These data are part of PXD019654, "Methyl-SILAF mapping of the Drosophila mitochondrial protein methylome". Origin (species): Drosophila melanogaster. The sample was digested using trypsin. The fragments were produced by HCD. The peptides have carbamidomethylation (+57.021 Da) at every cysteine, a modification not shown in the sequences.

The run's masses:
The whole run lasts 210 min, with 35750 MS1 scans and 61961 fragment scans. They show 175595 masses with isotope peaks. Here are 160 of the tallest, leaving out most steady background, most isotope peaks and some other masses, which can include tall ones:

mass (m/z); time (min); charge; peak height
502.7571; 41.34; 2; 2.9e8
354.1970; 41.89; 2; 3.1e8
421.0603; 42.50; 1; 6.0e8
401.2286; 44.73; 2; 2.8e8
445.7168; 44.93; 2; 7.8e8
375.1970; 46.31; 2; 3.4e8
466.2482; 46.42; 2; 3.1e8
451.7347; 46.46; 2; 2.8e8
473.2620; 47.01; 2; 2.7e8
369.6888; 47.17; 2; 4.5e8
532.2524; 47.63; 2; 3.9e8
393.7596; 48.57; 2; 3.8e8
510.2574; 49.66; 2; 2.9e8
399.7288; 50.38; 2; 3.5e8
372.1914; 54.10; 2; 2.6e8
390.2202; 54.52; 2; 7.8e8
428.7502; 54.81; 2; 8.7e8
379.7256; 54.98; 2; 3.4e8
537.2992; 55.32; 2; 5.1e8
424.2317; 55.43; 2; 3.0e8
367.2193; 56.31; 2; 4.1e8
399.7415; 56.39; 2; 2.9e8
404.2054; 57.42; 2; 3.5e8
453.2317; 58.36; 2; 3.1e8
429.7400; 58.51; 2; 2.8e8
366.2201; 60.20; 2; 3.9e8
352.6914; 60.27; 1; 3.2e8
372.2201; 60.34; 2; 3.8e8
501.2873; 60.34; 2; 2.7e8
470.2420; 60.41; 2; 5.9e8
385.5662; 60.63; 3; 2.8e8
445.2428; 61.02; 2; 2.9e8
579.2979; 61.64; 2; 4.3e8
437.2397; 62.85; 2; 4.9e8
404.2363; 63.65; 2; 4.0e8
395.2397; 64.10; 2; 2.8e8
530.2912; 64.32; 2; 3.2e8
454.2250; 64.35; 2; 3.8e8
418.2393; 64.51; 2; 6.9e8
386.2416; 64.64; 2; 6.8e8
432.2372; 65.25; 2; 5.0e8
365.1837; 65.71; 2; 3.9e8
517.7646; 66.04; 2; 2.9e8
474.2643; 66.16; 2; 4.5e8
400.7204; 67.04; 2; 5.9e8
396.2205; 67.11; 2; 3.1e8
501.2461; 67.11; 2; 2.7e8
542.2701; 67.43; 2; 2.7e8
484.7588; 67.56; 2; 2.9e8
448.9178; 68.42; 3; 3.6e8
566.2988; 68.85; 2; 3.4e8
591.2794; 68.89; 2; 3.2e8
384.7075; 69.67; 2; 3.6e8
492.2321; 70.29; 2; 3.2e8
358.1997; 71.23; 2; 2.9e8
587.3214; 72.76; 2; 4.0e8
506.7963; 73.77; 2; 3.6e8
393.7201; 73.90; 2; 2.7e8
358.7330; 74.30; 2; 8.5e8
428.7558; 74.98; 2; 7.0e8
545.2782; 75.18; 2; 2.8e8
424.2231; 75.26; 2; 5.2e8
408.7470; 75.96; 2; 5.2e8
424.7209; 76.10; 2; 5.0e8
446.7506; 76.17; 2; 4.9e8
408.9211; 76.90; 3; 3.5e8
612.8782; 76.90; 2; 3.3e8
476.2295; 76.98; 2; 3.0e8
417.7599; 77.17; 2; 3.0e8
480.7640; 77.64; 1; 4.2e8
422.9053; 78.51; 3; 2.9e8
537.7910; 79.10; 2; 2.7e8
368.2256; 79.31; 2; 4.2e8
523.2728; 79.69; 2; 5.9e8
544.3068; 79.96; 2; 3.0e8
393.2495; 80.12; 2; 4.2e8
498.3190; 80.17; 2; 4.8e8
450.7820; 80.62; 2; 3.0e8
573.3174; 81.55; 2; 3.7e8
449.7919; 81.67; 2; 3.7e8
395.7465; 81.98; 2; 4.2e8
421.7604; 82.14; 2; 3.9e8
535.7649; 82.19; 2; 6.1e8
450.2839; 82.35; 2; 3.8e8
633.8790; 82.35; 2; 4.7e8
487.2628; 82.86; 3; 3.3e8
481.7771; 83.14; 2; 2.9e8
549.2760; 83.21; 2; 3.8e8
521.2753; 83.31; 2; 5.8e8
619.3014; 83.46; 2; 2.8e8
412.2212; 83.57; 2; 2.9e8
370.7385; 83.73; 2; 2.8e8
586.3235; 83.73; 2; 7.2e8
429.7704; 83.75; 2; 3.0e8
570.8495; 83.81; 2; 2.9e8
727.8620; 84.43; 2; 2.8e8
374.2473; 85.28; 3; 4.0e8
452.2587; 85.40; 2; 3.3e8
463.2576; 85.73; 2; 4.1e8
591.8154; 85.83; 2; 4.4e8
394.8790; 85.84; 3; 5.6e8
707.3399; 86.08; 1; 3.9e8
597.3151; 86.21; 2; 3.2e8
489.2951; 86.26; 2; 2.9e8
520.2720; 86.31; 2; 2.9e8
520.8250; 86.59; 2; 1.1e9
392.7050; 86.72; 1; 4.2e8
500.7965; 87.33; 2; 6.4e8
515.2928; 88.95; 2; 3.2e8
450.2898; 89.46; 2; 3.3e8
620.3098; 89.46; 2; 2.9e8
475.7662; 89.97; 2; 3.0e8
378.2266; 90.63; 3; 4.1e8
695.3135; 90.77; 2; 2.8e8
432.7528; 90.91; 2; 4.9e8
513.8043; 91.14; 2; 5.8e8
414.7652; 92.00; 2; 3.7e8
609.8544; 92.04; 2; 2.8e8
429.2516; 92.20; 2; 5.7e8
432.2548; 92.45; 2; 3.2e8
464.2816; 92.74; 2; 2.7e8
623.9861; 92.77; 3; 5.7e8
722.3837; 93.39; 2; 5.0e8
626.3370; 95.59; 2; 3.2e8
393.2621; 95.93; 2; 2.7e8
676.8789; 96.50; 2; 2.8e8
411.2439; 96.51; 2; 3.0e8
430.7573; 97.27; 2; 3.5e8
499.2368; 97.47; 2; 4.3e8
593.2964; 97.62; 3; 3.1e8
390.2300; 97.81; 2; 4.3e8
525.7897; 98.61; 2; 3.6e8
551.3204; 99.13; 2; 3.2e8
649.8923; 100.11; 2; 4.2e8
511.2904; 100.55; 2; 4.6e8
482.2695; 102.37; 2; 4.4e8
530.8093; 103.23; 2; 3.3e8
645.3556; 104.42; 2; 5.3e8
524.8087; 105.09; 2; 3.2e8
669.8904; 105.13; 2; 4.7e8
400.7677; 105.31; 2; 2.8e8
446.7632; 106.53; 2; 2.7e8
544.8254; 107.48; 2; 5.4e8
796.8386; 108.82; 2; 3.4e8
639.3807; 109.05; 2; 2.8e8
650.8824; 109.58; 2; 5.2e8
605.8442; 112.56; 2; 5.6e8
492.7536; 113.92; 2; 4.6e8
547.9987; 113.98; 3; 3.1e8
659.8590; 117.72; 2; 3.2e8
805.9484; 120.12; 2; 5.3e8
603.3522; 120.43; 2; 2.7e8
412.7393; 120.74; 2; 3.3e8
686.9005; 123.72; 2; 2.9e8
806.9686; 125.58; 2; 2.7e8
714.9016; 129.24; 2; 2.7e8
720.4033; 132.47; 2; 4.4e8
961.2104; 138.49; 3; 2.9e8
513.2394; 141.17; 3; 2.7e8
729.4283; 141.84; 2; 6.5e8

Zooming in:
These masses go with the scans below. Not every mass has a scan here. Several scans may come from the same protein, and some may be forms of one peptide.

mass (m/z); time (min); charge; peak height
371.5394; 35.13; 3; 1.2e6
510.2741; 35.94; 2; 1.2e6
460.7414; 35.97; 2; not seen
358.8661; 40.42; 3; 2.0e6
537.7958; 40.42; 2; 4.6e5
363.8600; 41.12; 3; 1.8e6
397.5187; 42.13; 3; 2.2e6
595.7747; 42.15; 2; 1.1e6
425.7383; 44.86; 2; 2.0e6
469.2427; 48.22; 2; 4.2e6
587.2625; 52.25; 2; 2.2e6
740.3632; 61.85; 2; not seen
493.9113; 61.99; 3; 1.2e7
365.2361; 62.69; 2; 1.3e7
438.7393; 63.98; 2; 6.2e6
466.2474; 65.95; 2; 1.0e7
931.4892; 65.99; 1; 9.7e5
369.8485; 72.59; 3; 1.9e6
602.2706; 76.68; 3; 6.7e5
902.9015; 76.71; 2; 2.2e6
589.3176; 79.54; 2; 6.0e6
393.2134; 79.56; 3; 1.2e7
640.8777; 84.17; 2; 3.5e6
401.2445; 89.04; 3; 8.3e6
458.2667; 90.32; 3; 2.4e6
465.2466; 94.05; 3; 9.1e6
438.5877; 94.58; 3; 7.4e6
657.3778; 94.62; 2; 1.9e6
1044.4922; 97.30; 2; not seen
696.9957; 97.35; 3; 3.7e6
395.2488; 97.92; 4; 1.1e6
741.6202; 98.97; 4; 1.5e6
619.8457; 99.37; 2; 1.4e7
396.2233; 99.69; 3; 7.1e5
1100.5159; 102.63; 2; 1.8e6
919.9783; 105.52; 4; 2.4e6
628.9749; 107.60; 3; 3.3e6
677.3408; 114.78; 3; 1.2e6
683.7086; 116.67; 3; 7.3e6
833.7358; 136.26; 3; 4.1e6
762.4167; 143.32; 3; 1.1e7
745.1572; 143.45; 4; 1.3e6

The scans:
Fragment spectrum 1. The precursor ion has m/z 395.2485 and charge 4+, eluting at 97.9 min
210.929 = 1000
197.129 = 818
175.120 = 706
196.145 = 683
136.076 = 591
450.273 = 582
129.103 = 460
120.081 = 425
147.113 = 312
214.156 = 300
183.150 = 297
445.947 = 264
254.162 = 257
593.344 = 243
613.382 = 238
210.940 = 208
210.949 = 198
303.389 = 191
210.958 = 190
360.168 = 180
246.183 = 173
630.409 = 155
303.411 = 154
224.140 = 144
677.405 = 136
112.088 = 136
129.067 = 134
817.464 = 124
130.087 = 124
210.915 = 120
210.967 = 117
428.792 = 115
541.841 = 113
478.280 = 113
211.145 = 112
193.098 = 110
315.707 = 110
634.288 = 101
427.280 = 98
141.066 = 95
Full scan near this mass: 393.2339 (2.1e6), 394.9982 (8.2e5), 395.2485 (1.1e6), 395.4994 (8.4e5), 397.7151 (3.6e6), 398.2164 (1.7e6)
Peak labels: 175.120 is y1 | 630.409 is y5 | 315.707 is y5^2 | 428.792 is y7^2 | 541.841 is y9^2 | 445.947 is y11^3 | 427.280 is y3-NH3 | 613.382 is y5-NH3 | 224.140 is b2-H2O | 478.280 is b4-NH3 | 817.464 is b7-NH3 | 214.156 is a2 | 593.344 is int. PRPEL | 112.088 is R-NH3 immonium
Matches:
- QLPRPELISVIRR with an M+1 precursor, 90%
Protein: Small ribosomal subunit protein bS6m (mRpS6, Q9VZD5)

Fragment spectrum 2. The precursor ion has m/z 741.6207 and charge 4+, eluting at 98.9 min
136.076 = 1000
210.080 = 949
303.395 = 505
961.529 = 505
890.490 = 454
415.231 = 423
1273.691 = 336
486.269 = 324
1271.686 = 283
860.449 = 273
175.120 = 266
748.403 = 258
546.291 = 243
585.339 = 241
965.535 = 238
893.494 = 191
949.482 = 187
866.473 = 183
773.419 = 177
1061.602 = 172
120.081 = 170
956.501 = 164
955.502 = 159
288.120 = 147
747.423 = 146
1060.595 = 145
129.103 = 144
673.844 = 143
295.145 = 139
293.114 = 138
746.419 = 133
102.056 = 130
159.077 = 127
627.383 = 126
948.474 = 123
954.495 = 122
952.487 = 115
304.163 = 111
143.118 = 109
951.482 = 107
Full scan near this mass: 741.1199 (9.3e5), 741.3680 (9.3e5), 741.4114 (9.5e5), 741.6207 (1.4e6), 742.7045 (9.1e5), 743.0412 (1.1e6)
Peak labels: 415.231 is y4 | 486.269 is y5 | 585.339 is y6 | 748.403 is y7 | 129.103 is y1-H2O | 952.487 is b18-H2O^2 | 143.118 is a2 | 102.056 is E immonium | 136.076 is Y immonium
Matches:
- AVQTGALKEHDNWVVSGEYEYVAPNGK with an M+2 precursor, 60%
Protein: Larval cuticle protein 9 (Lcp9, P82384), if the peptide is right

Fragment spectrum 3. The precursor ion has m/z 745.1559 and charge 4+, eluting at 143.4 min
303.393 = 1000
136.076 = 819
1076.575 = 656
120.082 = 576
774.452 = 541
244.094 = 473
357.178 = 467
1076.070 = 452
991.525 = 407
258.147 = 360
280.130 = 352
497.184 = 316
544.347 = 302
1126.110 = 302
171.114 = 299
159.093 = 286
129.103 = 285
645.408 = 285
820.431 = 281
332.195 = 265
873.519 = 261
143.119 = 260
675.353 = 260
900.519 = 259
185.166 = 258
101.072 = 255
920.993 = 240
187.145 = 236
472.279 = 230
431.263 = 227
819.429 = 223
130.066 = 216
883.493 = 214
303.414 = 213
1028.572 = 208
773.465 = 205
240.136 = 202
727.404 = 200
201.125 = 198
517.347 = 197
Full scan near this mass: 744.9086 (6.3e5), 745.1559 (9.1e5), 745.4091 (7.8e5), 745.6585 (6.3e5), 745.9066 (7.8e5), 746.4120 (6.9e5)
Peak labels: 517.347 is y4 | 645.408 is y5 | 774.452 is y6 | 873.519 is y7 | 1076.070 is y19^2 | 258.147 is b3 | 727.404 is b7 | 883.493 is b9 | 240.136 is b3-H2O | 129.103 is a2 | 357.178 is int. LDQ | 101.072 is Q immonium | 136.076 is Y immonium | 1076.575 is y19^2+i
Matches:
- VGTLDQLVGLSDDLGKLDTYVEQITRK with an M+1 precursor, 90%
Protein: V-type proton ATPase subunit C (Vha44, Q9V7N5)

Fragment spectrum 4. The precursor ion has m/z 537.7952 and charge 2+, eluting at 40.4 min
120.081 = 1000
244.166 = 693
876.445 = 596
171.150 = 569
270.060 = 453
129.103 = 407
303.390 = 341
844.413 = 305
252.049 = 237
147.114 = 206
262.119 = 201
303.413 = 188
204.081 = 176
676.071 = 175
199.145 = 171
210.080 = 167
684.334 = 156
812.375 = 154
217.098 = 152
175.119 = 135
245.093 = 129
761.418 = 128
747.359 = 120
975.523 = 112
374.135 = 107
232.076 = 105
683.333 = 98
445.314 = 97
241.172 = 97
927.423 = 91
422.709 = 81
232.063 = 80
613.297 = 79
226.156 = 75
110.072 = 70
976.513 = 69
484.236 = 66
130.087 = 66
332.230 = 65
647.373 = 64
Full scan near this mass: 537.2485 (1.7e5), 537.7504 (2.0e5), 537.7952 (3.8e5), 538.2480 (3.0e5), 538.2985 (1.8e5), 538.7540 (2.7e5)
Peak labels: 147.114 is y1 | 332.230 is y3 | 445.314 is y4 | 647.373 is y6 | 761.418 is y7 | 876.445 is y8 | 975.523 is y9 | 199.145 is b2 | 129.103 is y1-H2O | 130.087 is y1-NH3 | 171.150 is a2
Matches:
- VVDNSDLGKK, 99%
Protein: Large ribosomal subunit protein uL14m (mRpL14, Q9W4Z2)

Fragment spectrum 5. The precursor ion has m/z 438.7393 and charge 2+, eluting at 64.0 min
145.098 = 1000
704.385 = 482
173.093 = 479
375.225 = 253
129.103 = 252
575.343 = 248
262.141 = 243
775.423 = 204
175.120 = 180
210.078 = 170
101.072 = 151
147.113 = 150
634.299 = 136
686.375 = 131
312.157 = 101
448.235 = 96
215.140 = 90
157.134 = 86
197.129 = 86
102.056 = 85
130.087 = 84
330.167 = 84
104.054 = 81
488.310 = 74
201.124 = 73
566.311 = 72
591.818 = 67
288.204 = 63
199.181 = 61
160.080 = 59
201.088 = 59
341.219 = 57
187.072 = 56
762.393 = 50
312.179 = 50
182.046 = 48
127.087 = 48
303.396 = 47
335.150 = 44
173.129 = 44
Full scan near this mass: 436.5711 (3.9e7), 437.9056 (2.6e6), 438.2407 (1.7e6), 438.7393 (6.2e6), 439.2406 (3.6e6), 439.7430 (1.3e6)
Peak labels: 147.113 is y1 | 262.141 is y2 | 375.225 is y3 | 488.310 is y4 | 575.343 is y5 | 704.385 is y6 | 775.423 is y7 | 173.093 is b2 | 129.103 is y1-H2O | 130.087 is y1-NH3 | 686.375 is y6-H2O | 145.098 is a2 | 173.129 is int. SI-CO | 201.088 is int. AE | 201.124 is int. SI | 312.157 is int. ESI-H2O | 330.167 is int. ESI | 102.056 is E immonium
Matches:
- TAESILDK, 99%
Protein: Small ribosomal subunit protein bS6m (mRpS6, Q9VZD5)

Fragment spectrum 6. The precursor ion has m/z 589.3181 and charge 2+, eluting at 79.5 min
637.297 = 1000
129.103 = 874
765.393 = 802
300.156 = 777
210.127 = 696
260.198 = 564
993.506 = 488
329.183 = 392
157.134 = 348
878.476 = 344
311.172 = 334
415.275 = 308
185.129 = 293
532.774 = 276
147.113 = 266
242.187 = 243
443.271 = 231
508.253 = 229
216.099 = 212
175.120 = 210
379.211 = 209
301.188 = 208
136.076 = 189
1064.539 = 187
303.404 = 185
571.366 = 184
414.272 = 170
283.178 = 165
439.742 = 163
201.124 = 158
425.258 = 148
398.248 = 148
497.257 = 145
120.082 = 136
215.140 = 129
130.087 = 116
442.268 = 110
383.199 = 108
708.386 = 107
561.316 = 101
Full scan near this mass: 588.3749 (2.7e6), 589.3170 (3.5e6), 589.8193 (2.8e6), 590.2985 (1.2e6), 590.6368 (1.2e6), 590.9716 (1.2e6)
Peak labels: 175.120 is y1 | 379.211 is y3 | 508.253 is y4 | 637.297 is y5 | 765.393 is y6 | 383.199 is y6^2 | 878.476 is y7 | 439.742 is y7^2 | 993.506 is y8 | 497.257 is y8^2 | 1064.539 is y9 | 532.774 is y9^2 | 185.129 is b2 | 300.156 is b3 | 157.134 is a2 | 242.187 is int. LK | 120.082 is F immonium
Matches:
- IADLKEEFGR, 99%
Protein: Small ribosomal subunit protein bS6m (mRpS6, Q9VZD5)

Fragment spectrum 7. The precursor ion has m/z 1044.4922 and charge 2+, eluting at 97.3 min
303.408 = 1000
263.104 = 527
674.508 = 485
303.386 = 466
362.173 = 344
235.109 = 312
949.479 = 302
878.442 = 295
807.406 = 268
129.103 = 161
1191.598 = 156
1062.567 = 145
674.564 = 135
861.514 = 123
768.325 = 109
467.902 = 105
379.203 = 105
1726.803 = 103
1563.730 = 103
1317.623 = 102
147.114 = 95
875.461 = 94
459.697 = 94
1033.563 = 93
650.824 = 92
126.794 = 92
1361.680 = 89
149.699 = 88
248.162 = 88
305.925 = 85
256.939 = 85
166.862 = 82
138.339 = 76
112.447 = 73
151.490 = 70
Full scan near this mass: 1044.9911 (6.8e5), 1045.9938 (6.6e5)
Peak labels: 147.114 is y1 | 248.162 is y2 | 379.203 is y3 | 807.406 is y7 | 878.442 is y8 | 949.479 is y9 | 1062.567 is y10 | 1563.730 is y14 | 1726.803 is y15 | 263.104 is b2 | 362.173 is b3 | 768.325 is b6 | 129.103 is y1-H2O | 235.109 is a2
Matches:
- DFVYNEEELAAGKNEMTK, 99%
Protein: V-type proton ATPase subunit C (Vha44, Q9V7N5)

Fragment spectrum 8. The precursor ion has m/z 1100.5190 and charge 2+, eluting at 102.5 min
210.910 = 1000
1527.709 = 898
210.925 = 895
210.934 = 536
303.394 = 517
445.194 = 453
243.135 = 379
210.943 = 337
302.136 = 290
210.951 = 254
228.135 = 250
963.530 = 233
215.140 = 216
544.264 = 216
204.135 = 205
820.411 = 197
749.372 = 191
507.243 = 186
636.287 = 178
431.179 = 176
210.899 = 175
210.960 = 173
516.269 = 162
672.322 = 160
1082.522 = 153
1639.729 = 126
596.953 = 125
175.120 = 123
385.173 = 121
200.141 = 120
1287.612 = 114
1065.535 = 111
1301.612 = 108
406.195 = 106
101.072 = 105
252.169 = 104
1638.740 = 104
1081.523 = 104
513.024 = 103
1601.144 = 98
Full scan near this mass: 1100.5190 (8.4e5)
Peak labels: 204.135 is y2 | 406.195 is y4 | 507.243 is y5 | 636.287 is y6 | 749.372 is y7 | 820.411 is y8 | 1081.523 is y10 | 1301.612 is y12 | 1527.709 is y14 | 243.135 is b2 | 445.194 is b4 | 544.264 is b5 | 672.322 is b6 | 302.136 is y3-NH3 | 1638.740 is y15-NH3 | 215.140 is a2 | 516.269 is a5 | 431.179 is int. ESDV | 101.072 is Q immonium | 1082.522 is y10+i
Matches:
- LESDVQPEGYNFALETSDGK with an M+1 precursor, 99%
Protein: Cuticle protein DCP2 (Lcp65Ac, P92181)

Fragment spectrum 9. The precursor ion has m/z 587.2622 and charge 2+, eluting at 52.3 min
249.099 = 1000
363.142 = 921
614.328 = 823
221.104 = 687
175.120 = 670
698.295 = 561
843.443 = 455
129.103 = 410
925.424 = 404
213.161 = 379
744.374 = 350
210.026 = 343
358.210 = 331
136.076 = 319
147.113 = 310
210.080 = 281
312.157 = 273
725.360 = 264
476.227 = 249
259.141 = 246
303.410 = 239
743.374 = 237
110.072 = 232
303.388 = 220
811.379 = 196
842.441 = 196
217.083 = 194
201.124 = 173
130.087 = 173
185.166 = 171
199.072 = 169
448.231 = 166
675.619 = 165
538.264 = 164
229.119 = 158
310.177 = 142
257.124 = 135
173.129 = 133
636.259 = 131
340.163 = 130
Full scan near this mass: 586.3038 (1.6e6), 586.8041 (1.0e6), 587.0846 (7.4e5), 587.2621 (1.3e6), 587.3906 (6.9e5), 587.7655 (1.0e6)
Peak labels: 147.113 is y1 | 310.177 is y2 | 538.264 is y4 | 698.295 is y5 | 811.379 is y6 | 925.424 is y7 | 249.099 is b2 | 363.142 is b3 | 476.227 is b4 | 636.259 is b5 | 129.103 is y1-H2O | 130.087 is y1-NH3 | 221.104 is a2 | 448.231 is a4 | 110.072 is H immonium | 136.076 is Y immonium
Matches:
- (-17.03)-QHNLCNNYK, 99%
Protein: V-type proton ATPase subunit C (Vha44, Q9V7N5)

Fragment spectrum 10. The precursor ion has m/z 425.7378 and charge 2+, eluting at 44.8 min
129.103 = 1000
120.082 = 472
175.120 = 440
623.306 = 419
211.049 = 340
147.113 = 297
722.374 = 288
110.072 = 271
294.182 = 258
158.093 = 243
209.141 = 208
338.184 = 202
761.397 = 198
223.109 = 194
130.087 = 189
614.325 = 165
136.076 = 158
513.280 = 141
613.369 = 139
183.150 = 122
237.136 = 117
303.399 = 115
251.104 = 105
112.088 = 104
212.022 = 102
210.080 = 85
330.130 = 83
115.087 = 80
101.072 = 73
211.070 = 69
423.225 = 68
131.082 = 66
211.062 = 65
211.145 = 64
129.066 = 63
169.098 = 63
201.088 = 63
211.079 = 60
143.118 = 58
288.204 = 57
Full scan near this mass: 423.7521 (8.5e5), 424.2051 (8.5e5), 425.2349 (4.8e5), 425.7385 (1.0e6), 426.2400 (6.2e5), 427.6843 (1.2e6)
Peak labels: 147.113 is y1 | 294.182 is y2 | 423.225 is y3 | 623.306 is y5 | 722.374 is y6 | 129.103 is y1-H2O | 130.087 is y1-NH3 | 211.145 is b2-NH3 | 330.130 is int. AEE | 120.082 is F immonium
Matches:
- KVAEEFK, 99%
Protein: V-type proton ATPase subunit C (Vha44, Q9V7N5)

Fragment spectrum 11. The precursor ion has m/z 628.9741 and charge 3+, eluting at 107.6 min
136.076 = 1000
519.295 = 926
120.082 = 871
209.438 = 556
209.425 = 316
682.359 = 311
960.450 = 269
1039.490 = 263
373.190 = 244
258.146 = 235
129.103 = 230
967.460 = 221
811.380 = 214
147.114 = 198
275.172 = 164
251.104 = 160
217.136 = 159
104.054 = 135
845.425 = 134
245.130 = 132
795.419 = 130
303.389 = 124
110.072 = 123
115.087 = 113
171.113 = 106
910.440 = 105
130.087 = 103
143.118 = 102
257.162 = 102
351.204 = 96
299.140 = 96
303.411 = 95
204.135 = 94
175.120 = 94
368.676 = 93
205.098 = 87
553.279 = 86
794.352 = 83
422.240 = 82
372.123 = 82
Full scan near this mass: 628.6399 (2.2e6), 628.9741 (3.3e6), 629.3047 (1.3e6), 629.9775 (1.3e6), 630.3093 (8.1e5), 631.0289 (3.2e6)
Peak labels: 147.114 is y1 | 275.172 is y2 | 422.240 is y3 | 519.295 is y4 | 682.359 is y5 | 845.425 is y6 | 960.450 is y7 | 553.279 is b4 | 811.380 is b7 | 1039.490 is b9 | 129.103 is y1-H2O | 130.087 is y1-NH3 | 257.162 is y2-H2O | 258.146 is y2-NH3 | 373.190 is b3-NH3 | 368.676 is b6-H2O^2 | 794.352 is b7-NH3 | 143.118 is int. GL-CO | 171.113 is int. GL | 217.136 is int. PF-CO | 245.130 is int. PF | 120.082 is F immonium | 136.076 is Y immonium
Matches:
- KFNYNSGLDYYPFQK with an M+1 precursor, 99%
Protein: Small ribosomal subunit protein bS6m (mRpS6, Q9VZD5)

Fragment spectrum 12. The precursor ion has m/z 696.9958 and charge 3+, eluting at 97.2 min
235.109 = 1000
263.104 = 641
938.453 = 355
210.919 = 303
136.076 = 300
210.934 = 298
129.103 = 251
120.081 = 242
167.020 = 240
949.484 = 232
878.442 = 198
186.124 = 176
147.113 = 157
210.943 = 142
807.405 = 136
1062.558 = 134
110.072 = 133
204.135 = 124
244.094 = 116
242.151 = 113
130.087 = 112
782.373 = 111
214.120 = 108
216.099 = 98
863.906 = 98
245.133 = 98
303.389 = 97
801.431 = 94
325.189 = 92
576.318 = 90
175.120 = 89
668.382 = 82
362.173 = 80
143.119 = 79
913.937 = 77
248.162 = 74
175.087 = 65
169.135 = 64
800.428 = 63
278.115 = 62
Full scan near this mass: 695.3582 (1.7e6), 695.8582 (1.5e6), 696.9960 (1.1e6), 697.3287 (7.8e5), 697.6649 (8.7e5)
Peak labels: 147.113 is y1 | 248.162 is y2 | 807.405 is y7 | 878.442 is y8 | 949.484 is y9 | 1062.558 is y10 | 782.373 is y14^2 | 863.906 is y15^2 | 263.104 is b2 | 362.173 is b3 | 129.103 is y1-H2O | 130.087 is y1-NH3 | 235.109 is a2 | 186.124 is int. GK | 216.099 is int. NE-CO | 244.094 is int. NE | 278.115 is int. YN | 120.081 is F immonium | 136.076 is Y immonium
Matches:
- DFVYNEEELAAGKNEMTK with an M+1 precursor, 99%
Protein: V-type proton ATPase subunit C (Vha44, Q9V7N5)

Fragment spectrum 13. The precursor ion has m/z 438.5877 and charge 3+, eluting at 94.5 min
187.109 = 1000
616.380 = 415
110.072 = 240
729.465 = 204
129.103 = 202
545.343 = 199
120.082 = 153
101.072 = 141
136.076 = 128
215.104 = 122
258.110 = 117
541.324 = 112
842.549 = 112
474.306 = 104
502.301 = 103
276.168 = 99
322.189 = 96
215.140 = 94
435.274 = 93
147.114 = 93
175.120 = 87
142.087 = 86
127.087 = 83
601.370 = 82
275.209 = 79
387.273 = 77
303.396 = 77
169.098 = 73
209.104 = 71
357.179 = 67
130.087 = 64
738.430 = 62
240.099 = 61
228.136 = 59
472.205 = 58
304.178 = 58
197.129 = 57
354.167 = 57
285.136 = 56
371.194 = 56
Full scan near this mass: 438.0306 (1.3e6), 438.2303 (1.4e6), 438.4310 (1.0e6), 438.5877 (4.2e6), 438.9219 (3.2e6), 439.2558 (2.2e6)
Peak labels: 147.114 is y1 | 275.209 is y2 | 474.306 is y4 | 545.343 is y5 | 616.380 is y6 | 729.465 is y7 | 842.549 is y8 | 215.104 is b2 | 472.205 is b4 | 129.103 is y1-H2O | 130.087 is y1-NH3 | 541.324 is y10-H2O^2 | 187.109 is a2 | 240.099 is int. QE-H2O | 258.110 is int. QE | 371.194 is int. QEI | 101.072 is Q immonium
Matches:
- DVQEIIAAAQKK, 99%
Protein: Small ribosomal subunit protein bS6m (mRpS6, Q9VZD5)
Probably mixed in: INELSGQIHFHGDHVDVLR/5 at m/z 438.03, with 175.120 is y1 | 228.136 is b2 | 357.179 is b3 | 387.273 is y3 | 502.301 is y4 | 601.370 is y5 | 738.430 is y6

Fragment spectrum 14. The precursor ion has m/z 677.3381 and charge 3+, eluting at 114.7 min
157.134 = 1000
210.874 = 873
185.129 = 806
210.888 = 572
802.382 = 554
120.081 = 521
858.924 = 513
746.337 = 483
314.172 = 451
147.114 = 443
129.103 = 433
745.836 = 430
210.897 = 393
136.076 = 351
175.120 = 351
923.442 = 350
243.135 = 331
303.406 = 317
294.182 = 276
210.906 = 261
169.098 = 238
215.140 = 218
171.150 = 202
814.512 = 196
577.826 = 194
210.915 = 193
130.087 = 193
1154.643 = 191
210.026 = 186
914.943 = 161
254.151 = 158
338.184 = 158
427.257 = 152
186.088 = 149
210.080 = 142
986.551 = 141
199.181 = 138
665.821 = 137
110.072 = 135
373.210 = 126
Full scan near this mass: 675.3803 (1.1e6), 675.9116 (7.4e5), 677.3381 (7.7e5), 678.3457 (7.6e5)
Peak labels: 175.120 is y1 | 665.821 is y11^2 | 745.836 is y12^2 | 802.382 is y13^2 | 858.924 is y14^2 | 923.442 is y15^2 | 185.129 is b2 | 314.172 is b3 | 427.257 is b4 | 157.134 is a2 | 746.337 is y12^2+i
Matches:
- ALELLCNLDDEERGNLR, 90%
Protein: LP09246p (Dmel\CG17715, Q8SYF7)

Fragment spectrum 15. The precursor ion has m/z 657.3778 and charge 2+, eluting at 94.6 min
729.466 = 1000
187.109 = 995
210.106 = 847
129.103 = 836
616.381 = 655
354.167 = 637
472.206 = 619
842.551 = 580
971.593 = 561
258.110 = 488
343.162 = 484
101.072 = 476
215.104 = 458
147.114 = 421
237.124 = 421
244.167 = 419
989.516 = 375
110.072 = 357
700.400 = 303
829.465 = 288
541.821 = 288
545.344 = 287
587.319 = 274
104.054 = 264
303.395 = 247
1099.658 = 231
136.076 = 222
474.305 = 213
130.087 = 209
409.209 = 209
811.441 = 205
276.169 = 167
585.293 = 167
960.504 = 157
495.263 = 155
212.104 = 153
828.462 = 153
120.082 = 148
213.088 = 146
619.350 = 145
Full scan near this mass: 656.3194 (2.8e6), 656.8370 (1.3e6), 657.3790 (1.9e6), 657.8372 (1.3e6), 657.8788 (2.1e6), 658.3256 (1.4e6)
Same neutral mass as scan 13, in a different charge state and at about the same time. Recurring here: scan 13's b2, b4, y1, y4, y5, y6, y7 and y8.
Peak labels: 147.114 is y1 | 474.305 is y4 | 545.344 is y5 | 616.381 is y6 | 729.466 is y7 | 842.551 is y8 | 971.593 is y9 | 1099.658 is y10 | 215.104 is b2 | 343.162 is b3 | 472.206 is b4 | 585.293 is b5 | 129.103 is y1-H2O | 130.087 is y1-NH3 | 541.821 is y10-NH3^2 | 187.109 is a2 | 258.110 is int. QE | 101.072 is Q immonium
Matches:
- DVQEIIAAAQKK, 99%
Protein: Small ribosomal subunit protein bS6m (mRpS6, Q9VZD5)

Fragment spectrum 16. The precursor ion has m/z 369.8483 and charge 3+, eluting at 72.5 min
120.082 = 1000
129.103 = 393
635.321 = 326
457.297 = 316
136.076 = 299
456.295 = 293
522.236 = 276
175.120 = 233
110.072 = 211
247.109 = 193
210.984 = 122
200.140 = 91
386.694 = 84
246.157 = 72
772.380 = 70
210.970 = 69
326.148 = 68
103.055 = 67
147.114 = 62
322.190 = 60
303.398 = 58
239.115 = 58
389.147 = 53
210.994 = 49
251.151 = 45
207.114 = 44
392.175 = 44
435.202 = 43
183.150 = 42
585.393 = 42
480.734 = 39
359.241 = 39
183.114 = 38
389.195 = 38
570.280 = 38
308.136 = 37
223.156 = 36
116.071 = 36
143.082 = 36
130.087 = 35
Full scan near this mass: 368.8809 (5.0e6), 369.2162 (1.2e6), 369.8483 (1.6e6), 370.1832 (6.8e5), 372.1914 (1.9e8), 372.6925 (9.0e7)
Peak labels: 175.120 is y1 | 435.202 is y3 | 522.236 is y4 | 635.321 is y5 | 772.380 is y6 | 386.694 is y6^2 | 480.734 is y8^2 | 207.114 is a2 | 223.156 is int. HL-CO | 239.115 is int. TH | 251.151 is int. HL | 308.136 is int. STH-H2O | 326.148 is int. STH | 110.072 is H immonium | 120.082 is F immonium
Matches:
- FSTHLSMER, 99%
Protein: LP09246p (Dmel\CG17715, Q8SYF7)

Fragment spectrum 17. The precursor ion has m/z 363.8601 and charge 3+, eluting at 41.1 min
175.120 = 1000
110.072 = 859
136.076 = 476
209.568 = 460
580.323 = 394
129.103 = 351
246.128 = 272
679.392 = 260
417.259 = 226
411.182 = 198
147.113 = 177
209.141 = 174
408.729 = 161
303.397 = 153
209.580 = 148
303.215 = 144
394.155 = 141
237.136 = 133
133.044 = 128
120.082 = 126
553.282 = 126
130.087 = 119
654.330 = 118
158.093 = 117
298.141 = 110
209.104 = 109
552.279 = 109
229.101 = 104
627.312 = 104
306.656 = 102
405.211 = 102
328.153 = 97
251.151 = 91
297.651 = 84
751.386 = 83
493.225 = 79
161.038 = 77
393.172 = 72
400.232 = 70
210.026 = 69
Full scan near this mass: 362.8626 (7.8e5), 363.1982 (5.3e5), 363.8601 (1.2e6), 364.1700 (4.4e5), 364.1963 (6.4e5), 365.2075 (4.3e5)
Peak labels: 175.120 is y1 | 303.215 is y2 | 417.259 is y3 | 580.323 is y4 | 679.392 is y5 | 408.729 is y6^2 | 411.182 is b3 | 158.093 is y1-NH3 | 400.232 is y3-NH3 | 393.172 is b3-H2O | 328.153 is b5-H2O^2 | 133.044 is a1 | 246.128 is a2 | 209.141 is int. HV-CO | 237.136 is int. HV | 251.151 is int. IH | 110.072 is H immonium | 136.076 is Y immonium
Matches:
- CIHVYNKR, 99%
Protein: Large ribosomal subunit protein uL14m (mRpL14, Q9W4Z2)

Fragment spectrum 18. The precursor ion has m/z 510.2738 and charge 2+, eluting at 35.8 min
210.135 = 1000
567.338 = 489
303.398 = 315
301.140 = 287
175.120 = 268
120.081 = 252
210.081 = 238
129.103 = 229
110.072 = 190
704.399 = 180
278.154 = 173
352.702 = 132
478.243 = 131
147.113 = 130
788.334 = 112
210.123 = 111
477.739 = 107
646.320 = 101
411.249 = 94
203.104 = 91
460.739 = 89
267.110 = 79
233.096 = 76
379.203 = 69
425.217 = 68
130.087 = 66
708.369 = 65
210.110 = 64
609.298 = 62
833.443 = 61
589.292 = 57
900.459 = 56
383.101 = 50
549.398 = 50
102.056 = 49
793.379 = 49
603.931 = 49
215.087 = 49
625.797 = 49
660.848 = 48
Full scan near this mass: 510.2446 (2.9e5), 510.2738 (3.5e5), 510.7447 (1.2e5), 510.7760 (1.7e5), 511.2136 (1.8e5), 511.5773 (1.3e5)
Peak labels: 175.120 is y1 | 411.249 is y3 | 567.338 is y5 | 704.399 is y6 | 352.702 is y6^2 | 833.443 is y7 | 460.739 is y8^2 | 609.298 is b6 | 708.369 is b7 | 102.056 is E immonium | 110.072 is H immonium
Matches:
- VSEHGVVHR, 99%
Protein: Small ribosomal subunit protein bS6m (mRpS6, Q9VZD5)

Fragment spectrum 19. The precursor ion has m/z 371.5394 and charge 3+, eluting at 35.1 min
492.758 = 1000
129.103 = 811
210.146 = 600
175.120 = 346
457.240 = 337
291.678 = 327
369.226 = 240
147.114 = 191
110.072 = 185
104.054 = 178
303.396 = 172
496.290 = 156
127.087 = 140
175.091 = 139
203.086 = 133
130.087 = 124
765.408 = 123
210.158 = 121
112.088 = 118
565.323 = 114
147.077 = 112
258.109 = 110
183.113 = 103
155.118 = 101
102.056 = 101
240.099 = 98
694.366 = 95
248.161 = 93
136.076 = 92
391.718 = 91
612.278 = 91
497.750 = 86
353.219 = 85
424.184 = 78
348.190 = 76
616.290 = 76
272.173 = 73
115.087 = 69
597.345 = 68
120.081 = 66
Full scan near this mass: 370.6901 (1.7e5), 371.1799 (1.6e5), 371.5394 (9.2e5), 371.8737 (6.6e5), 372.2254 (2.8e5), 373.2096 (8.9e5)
Peak labels: 175.120 is y1 | 272.173 is y2 | 369.226 is y3 | 291.678 is y5^2 | 391.718 is y7^2 | 457.240 is y8^2 | 492.758 is y9^2 | 565.323 is y5-NH3 | 694.366 is y6-NH3 | 765.408 is y7-NH3 | 183.113 is b2-NH3 | 175.091 is int. AM-CO | 203.086 is int. AM | 240.099 is int. AEG-H2O | 258.109 is int. AEG | 102.056 is E immonium | 104.054 is M immonium | 112.088 is R-NH3 immonium
Matches:
- KAMAEGRPPR, 99%
Protein: Large ribosomal subunit protein uL14m (mRpL14, Q9W4Z2)

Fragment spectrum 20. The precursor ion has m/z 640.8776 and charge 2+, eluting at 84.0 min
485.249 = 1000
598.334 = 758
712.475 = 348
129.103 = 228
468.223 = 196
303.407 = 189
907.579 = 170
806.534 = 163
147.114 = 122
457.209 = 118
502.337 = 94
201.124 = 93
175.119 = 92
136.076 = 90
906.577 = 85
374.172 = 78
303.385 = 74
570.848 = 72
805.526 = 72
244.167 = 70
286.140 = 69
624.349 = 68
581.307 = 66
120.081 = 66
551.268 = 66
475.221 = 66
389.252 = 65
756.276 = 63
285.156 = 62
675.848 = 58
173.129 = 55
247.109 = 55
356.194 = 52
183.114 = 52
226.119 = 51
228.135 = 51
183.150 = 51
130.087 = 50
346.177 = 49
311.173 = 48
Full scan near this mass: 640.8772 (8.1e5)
Peak labels: no ion series assigned
Matches: no confident match

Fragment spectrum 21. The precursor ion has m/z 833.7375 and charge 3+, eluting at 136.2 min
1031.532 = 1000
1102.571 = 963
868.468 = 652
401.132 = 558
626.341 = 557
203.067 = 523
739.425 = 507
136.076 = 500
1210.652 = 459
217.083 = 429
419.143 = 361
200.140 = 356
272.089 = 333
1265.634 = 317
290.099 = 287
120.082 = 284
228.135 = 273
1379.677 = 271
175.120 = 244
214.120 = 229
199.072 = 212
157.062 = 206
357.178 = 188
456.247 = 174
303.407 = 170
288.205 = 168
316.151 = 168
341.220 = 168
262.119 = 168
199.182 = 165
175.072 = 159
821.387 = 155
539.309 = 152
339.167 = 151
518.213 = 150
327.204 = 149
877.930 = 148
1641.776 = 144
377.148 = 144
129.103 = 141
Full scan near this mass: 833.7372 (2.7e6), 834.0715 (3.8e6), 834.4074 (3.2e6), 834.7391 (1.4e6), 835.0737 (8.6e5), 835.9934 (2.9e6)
Peak labels: 175.120 is y1 | 288.205 is y2 | 539.309 is y4 | 626.341 is y5 | 739.425 is y6 | 868.468 is y7 | 1031.532 is y8 | 1102.571 is y9 | 1265.634 is y10 | 1379.677 is y11 | 1641.776 is y13 | 821.387 is y13^2 | 877.930 is y14^2 | 203.067 is b2 | 290.099 is b3 | 419.143 is b4 | 518.213 is b5 | 272.089 is b3-H2O | 401.132 is b4-H2O | 175.072 is a2 | 199.072 is int. SE-H2O | 200.140 is int. NL-CO | 214.120 is int. VN | 217.083 is int. SE | 228.135 is int. NL | 262.119 is int. FN | 316.151 is int. SEV | 327.204 is int. VNL | 341.220 is int. NLL | 377.148 is int. DFN | 456.247 is int. EVNL | 120.082 is F immonium | 136.076 is Y immonium
Matches:
- SDSEVNLLDFNYAYELSNHIR, 99%
Protein: Larval cuticle protein 9 (Lcp9, P82384)

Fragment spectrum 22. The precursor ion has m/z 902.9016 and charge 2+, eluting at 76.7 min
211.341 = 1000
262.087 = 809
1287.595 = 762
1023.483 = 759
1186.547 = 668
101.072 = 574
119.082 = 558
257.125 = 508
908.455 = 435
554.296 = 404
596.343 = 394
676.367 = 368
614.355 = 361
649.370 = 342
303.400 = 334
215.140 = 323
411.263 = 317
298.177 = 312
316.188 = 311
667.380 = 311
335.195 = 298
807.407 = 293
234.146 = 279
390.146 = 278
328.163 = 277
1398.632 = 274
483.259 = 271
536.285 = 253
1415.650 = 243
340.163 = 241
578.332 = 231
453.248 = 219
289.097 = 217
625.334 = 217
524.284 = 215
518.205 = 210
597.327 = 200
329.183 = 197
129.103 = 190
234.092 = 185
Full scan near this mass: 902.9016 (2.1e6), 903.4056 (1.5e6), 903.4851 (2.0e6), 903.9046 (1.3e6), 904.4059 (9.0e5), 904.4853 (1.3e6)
Peak labels: 234.146 is y2 | 335.195 is y3 | 676.367 is y6 | 807.407 is y7 | 908.455 is y8 | 1023.483 is y9 | 1186.547 is y10 | 1287.595 is y11 | 1415.650 is y12 | 262.087 is b2 | 390.146 is b3 | 518.205 is b4 | 129.103 is y1-H2O | 1398.632 is y12-NH3 | 234.092 is a2 | 215.140 is int. LT | 257.125 is int. QQ | 289.097 is int. CQ | 329.183 is int. NLT | 101.072 is Q immonium
Matches:
- TCQQTYDTMNNLTSK, 99%
Protein: V-type proton ATPase subunit C (Vha44, Q9V7N5)

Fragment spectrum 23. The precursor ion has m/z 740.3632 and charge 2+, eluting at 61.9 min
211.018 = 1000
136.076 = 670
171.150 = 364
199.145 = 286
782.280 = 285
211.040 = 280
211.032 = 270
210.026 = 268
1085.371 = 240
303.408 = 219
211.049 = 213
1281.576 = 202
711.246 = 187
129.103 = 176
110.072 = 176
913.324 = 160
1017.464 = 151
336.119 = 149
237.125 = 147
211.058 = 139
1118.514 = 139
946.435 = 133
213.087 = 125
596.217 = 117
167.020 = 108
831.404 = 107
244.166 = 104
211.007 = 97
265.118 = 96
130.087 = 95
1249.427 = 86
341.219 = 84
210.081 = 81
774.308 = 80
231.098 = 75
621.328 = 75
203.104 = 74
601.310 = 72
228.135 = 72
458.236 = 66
Peak labels: 244.166 is y2 | 601.310 is y5 | 831.404 is y7 | 946.435 is y8 | 1017.464 is y9 | 1118.514 is y10 | 1281.576 is y11 | 199.145 is b2 | 129.103 is y1-H2O | 130.087 is y1-NH3 | 171.150 is a2 | 110.072 is H immonium | 136.076 is Y immonium
Matches:
- VVYTADETGYHPK, 99%
Protein: Larval cuticle protein 9 (Lcp9, P82384)

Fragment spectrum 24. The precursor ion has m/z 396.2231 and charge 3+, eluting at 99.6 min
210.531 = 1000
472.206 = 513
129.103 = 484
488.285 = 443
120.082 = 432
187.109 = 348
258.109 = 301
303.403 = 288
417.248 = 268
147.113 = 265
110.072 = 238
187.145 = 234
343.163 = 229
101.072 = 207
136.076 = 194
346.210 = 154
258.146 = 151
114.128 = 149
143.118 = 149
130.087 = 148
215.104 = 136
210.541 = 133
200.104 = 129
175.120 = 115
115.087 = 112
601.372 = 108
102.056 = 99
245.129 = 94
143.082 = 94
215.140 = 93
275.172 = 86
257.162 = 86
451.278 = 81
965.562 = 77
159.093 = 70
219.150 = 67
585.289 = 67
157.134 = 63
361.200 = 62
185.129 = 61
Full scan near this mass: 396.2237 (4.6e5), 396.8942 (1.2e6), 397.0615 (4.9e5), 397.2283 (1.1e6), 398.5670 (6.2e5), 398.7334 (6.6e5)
Peak labels: 147.113 is y1 | 275.172 is y2 | 346.210 is y3 | 417.248 is y4 | 488.285 is y5 | 601.372 is y6 | 215.104 is b2 | 343.163 is b3 | 472.206 is b4 | 585.289 is b5 | 129.103 is y1-H2O | 130.087 is y1-NH3 | 257.162 is y2-H2O | 258.146 is y2-NH3 | 187.109 is a2 | 101.072 is Q immonium | 102.056 is E immonium
Matches:
- DVQEIIAAAQK with an M+1 precursor, 99%
Protein: Small ribosomal subunit protein bS6m (mRpS6, Q9VZD5)

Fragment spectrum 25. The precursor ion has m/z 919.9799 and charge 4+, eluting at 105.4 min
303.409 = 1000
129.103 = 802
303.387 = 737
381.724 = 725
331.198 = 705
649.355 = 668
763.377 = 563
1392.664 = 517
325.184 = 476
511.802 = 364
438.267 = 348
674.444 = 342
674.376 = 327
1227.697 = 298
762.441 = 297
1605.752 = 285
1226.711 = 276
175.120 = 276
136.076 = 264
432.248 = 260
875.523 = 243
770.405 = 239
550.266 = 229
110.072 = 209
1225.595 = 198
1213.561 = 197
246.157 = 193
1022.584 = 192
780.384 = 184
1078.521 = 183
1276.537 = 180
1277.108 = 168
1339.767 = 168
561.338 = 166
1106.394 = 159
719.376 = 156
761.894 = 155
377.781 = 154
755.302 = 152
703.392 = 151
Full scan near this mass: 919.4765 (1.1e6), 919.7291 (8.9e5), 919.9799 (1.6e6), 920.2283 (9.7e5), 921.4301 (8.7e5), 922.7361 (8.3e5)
Peak labels: 175.120 is y1 | 780.384 is y12^2 | 649.355 is b6 | 762.441 is b7 | 875.523 is b8 | 1022.584 is b9 | 1392.664 is y22-H2O^2 | 136.076 is Y immonium
Matches:
- ALIYTSIIFGWVYFVAWSVSFYPQIWSNYR, 60%
Protein: Cystinosin (Ctns, Q9VCR7), if the peptide is right

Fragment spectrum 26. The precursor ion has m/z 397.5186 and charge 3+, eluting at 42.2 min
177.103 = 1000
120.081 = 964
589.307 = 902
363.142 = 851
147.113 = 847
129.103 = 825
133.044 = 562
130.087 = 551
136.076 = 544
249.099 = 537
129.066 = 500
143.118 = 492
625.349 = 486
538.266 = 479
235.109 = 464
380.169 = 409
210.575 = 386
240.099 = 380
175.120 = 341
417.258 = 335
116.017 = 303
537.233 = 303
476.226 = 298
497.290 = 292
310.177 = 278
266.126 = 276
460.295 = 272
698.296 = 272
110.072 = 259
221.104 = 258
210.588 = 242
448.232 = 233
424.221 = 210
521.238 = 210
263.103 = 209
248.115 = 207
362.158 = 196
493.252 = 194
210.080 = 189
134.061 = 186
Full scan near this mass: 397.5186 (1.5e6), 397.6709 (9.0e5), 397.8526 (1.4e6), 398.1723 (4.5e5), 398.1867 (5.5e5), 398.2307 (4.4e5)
Relative to scan 9, this peptide measures about 17.02 Da heavier. Recurring here: scan 9's y1, y2, y4 and y5. Shifted by that mass: scan 9's b2 to 266.126, b3 to 380.169, b4 to 493.252.
Peak labels: 147.113 is y1 | 310.177 is y2 | 424.221 is y3 | 538.266 is y4 | 698.296 is y5 | 266.126 is b2 | 380.169 is b3 | 493.252 is b4 | 129.103 is y1-H2O | 130.087 is y1-NH3 | 521.238 is y4-NH3 | 248.115 is b2-H2O | 249.099 is b2-NH3 | 362.158 is b3-H2O | 363.142 is b3-NH3 | 476.226 is b4-NH3 | 110.072 is H immonium | 133.044 is C(cam) immonium | 136.076 is Y immonium
Matches:
- QHNLCNNYK, 99%
Protein: V-type proton ATPase subunit C (Vha44, Q9V7N5)

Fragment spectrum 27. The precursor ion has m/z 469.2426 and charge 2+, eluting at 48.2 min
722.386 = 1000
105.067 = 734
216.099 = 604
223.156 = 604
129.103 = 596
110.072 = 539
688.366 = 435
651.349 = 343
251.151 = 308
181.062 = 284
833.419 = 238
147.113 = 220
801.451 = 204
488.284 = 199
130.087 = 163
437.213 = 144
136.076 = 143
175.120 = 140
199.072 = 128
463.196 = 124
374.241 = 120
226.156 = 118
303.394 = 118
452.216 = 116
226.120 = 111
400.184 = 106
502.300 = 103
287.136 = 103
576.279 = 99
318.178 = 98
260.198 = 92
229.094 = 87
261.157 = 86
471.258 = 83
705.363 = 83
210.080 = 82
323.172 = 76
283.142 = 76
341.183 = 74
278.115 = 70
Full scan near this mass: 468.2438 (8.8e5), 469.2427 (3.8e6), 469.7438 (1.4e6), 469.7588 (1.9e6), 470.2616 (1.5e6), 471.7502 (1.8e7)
Peak labels: 147.113 is y1 | 260.198 is y2 | 374.241 is y3 | 488.284 is y4 | 651.349 is y5 | 722.386 is y6 | 216.099 is b2 | 287.136 is b3 | 129.103 is y1-H2O | 130.087 is y1-NH3 | 471.258 is y4-NH3 | 705.363 is y6-NH3 | 833.419 is y7-NH3 | 199.072 is b2-NH3 | 463.196 is int. AYNN | 136.076 is Y immonium
Matches:
- SQAYNNLK, 99%
Protein: V-type proton ATPase subunit C (Vha44, Q9V7N5)

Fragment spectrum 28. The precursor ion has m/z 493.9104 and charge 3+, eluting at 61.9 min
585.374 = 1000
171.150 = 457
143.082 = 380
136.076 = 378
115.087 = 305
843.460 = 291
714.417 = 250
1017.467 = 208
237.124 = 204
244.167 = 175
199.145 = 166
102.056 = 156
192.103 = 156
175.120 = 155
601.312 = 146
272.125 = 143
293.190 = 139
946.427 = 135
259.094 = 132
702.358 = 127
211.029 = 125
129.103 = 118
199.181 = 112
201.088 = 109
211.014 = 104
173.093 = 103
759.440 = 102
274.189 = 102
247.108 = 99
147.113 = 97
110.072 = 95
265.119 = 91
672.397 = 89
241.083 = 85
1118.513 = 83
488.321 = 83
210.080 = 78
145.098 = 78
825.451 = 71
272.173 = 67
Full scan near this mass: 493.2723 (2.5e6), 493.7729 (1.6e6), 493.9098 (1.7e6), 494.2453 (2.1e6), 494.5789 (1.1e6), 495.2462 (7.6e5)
The same neutral mass as scan 23, in a different charge state and at about the same time. Shared peaks include that scan's b2, y2, y5, y8, y9 and y10.
Peak labels: 147.113 is y1 | 244.167 is y2 | 601.312 is y5 | 702.358 is y6 | 946.427 is y8 | 1017.467 is y9 | 1118.513 is y10 | 199.145 is b2 | 129.103 is y1-H2O | 171.150 is a2 | 102.056 is E immonium | 110.072 is H immonium | 136.076 is Y immonium
Matches:
- VVYTADETGYHPK, 99%
Protein: Larval cuticle protein 9 (Lcp9, P82384)

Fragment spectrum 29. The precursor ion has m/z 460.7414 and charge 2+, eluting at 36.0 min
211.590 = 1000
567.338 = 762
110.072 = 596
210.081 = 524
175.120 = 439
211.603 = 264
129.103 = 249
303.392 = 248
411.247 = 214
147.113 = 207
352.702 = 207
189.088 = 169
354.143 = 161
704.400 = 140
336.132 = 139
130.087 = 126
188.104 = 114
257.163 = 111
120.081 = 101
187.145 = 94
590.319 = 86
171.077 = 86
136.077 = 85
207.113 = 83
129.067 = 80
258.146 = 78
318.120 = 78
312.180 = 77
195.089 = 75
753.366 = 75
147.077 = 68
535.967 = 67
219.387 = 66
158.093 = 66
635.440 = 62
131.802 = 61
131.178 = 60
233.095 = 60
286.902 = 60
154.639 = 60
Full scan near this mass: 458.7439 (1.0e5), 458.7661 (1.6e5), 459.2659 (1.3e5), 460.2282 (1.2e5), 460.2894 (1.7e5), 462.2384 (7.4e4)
Compared with scan 18, this peptide measures about 99.06 Da lighter. The peaks in common include that scan's y1, y3, y5, y6 and y6^2.
Peak labels: 175.120 is y1 | 312.180 is y2 | 411.247 is y3 | 567.338 is y5 | 704.400 is y6 | 352.702 is y6^2 | 354.143 is b3 | 158.093 is y1-NH3 | 336.132 is b3-H2O | 189.088 is a2 | 195.089 is int. HG | 110.072 is H immonium
Matches:
- SEHGVVHR, 99%
Protein: Small ribosomal subunit protein bS6m (mRpS6, Q9VZD5)

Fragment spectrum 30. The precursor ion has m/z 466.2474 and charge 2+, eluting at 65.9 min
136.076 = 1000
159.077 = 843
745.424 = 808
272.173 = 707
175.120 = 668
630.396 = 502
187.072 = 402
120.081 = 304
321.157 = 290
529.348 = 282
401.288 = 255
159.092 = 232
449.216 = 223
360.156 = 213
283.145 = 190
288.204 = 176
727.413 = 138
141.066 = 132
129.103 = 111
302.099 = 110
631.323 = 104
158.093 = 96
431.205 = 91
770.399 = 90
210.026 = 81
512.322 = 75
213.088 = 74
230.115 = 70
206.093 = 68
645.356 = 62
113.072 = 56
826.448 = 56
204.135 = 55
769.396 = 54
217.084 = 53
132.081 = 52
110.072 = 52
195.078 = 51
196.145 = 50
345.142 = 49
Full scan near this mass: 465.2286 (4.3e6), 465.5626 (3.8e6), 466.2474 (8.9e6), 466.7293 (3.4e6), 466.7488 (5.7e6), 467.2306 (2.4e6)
Peak labels: 175.120 is y1 | 288.204 is y2 | 401.288 is y3 | 529.348 is y4 | 630.396 is y5 | 745.424 is y6 | 187.072 is b2 | 302.099 is b3 | 158.093 is y1-NH3 | 512.322 is y4-NH3 | 727.413 is y6-H2O | 159.077 is a2 | 217.084 is int. DT | 230.115 is int. TQ | 345.142 is int. DTQ
Matches:
- DADTQILR, 99%
Protein: Cuticle protein DCP2 (Lcp65Ac, P92181)

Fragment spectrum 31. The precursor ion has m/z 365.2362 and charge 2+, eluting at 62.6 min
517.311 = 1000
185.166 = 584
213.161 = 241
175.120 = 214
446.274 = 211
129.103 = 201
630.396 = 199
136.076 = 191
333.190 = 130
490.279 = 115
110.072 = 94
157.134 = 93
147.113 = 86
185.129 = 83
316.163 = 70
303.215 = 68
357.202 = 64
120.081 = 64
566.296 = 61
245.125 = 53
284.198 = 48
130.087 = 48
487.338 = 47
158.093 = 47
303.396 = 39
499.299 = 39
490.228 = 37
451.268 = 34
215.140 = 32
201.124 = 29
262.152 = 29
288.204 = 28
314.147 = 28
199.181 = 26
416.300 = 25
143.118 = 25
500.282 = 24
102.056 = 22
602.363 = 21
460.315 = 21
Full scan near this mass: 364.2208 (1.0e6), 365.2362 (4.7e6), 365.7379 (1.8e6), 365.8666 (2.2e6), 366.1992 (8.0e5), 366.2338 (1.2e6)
Peak labels: 175.120 is y1 | 262.152 is y2 | 333.190 is y3 | 446.274 is y4 | 517.311 is y5 | 630.396 is y6 | 213.161 is b2 | 284.198 is b3 | 158.093 is y1-NH3 | 245.125 is y2-NH3 | 316.163 is y3-NH3 | 499.299 is y5-H2O | 500.282 is y5-NH3 | 185.166 is a2 | 157.134 is int. LA-CO | 185.129 is int. LA
Matches:
- VLAIASR, 99%
Protein: Large ribosomal subunit protein uL14m (mRpL14, Q9W4Z2)

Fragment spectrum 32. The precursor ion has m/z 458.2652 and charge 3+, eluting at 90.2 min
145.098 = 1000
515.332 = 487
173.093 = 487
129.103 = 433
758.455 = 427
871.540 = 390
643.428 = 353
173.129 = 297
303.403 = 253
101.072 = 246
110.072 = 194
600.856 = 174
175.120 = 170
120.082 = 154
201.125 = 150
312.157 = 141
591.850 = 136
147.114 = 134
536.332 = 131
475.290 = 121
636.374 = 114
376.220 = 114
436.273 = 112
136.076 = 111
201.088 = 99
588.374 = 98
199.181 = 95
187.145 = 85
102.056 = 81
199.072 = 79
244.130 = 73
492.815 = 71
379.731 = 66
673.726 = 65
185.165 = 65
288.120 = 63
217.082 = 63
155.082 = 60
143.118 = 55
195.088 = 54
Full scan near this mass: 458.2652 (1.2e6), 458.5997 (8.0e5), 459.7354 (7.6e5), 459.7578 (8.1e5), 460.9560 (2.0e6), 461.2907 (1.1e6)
Against scan 5, this peptide measures about 496.31 Da heavier. The peaks in common include that scan's b2. Moved by the same mass: that scan's y1 to 643.428 (y6 here), y2 to 758.455 (y7 here), y3 to 871.540 (y8 here).
Peak labels: 175.120 is y1 | 515.332 is y5 | 643.428 is y6 | 758.455 is y7 | 379.731 is y7^2 | 871.540 is y8 | 436.273 is y8^2 | 492.815 is y9^2 | 536.332 is y10^2 | 600.856 is y11^2 | 636.374 is y12^2 | 173.093 is b2 | 591.850 is y11-H2O^2 | 155.082 is b2-H2O | 145.098 is a2 | 173.129 is int. SI-CO | 199.072 is int. ES-H2O | 201.088 is int. AE | 201.125 is int. SI | 217.082 is int. ES | 244.130 is int. DK | 288.120 is int. AES | 102.056 is E immonium
Matches:
- TAESILDKGGIIR, 99%
Protein: Small ribosomal subunit protein bS6m (mRpS6, Q9VZD5)

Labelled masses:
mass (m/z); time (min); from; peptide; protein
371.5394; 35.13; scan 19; KAMAEGRPPR; mRpL14
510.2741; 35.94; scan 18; VSEHGVVHR; mRpS6
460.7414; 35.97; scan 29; SEHGVVHR; mRpS6
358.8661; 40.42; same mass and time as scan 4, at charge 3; VVDNSDLGKK; mRpL14
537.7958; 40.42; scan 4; VVDNSDLGKK; mRpL14
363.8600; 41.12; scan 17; CIHVYNKR; mRpL14
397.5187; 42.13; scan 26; QHNLCNNYK; Vha44
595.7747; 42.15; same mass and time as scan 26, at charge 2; QHNLCNNYK; Vha44
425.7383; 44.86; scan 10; KVAEEFK; Vha44
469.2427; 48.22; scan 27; SQAYNNLK; Vha44
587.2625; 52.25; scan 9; (-17.03)-QHNLCNNYK; Vha44
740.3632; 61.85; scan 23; VVYTADETGYHPK; Lcp9
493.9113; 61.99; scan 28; VVYTADETGYHPK; Lcp9
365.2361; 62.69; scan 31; VLAIASR; mRpL14
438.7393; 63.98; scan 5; TAESILDK; mRpS6
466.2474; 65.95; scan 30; DADTQILR; Lcp65Ac
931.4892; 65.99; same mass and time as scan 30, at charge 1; DADTQILR; Lcp65Ac
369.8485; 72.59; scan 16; FSTHLSMER; LP09246p (Q8SYF7)
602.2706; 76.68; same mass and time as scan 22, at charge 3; TCQQTYDTMNNLTSK; Vha44
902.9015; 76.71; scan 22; TCQQTYDTMNNLTSK; Vha44
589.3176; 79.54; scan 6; IADLKEEFGR; mRpS6
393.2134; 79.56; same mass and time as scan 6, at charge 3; IADLKEEFGR; mRpS6
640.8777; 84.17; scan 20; not assigned; -
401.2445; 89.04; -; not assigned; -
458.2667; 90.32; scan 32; TAESILDKGGIIR; mRpS6
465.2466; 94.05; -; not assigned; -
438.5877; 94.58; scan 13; DVQEIIAAAQKK; mRpS6
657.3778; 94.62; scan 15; DVQEIIAAAQKK; mRpS6
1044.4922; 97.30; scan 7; DFVYNEEELAAGKNEMTK; Vha44
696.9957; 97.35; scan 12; DFVYNEEELAAGKNEMTK with an M+1 precursor; Vha44
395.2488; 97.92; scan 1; QLPRPELISVIRR with an M+1 precursor; mRpS6
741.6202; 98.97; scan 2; AVQTGALKEHDNWVVSGEYEYVAPNGK with an M+2 precursor (uncertain); Lcp9, if the peptide is right
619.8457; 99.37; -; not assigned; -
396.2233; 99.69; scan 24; DVQEIIAAAQK with an M+1 precursor; mRpS6
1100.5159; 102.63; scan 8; LESDVQPEGYNFALETSDGK with an M+1 precursor; Lcp65Ac
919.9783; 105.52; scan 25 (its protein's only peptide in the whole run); ALIYTSIIFGWVYFVAWSVSFYPQIWSNYR (uncertain); Ctns, if the peptide is right (rests on one peptide)
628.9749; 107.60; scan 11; KFNYNSGLDYYPFQK with an M+1 precursor; mRpS6
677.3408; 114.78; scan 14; ALELLCNLDDEERGNLR; LP09246p (Q8SYF7)
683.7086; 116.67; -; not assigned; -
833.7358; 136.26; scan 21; SDSEVNLLDFNYAYELSNHIR; Lcp9
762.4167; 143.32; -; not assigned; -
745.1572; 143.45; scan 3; VGTLDQLVGLSDDLGKLDTYVEQITRK with an M+1 precursor; Vha44

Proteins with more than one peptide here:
- Scans 1, 5, 6, 11, 13, 15, 18, 24, 29 and 32: 9 peptides of Small ribosomal subunit protein bS6m (mRpS6, Q9VZD5). These scans cover residues 12-37, 51-59, 75-84, 118-129 and 133-147 of its 147 residues.
- Scans 3, 7, 9, 10, 12, 22, 26 and 27: 6 peptides of V-type proton ATPase subunit C (Vha44, Q9V7N5). These scans cover residues 15-38, 46-72, 589-596, 681-687 and 699-716 of its 836 residues.
- Scans 4, 17, 19 and 31: 4 peptides of Large ribosomal subunit protein uL14m (mRpL14, Q9W4Z2). These scans cover residues 46-72 and 153-159 of its 161 residues.
- Scans 8 and 30: 2 peptides of Cuticle protein DCP2 (Lcp65Ac, P92181). These scans cover residues 23-50 of its 109 residues.
- Scans 14 and 16: 2 peptides of LP09246p (Dmel\CG17715, Q8SYF7). These scans cover residues 51-76 of its 274 residues.
- Scans 21, 23 and 28: 2 peptides of Larval cuticle protein 9 (Lcp9, P82384). These scans cover residues 25-45 and 76-88 of its 92 residues. Scan 2 may belong here too.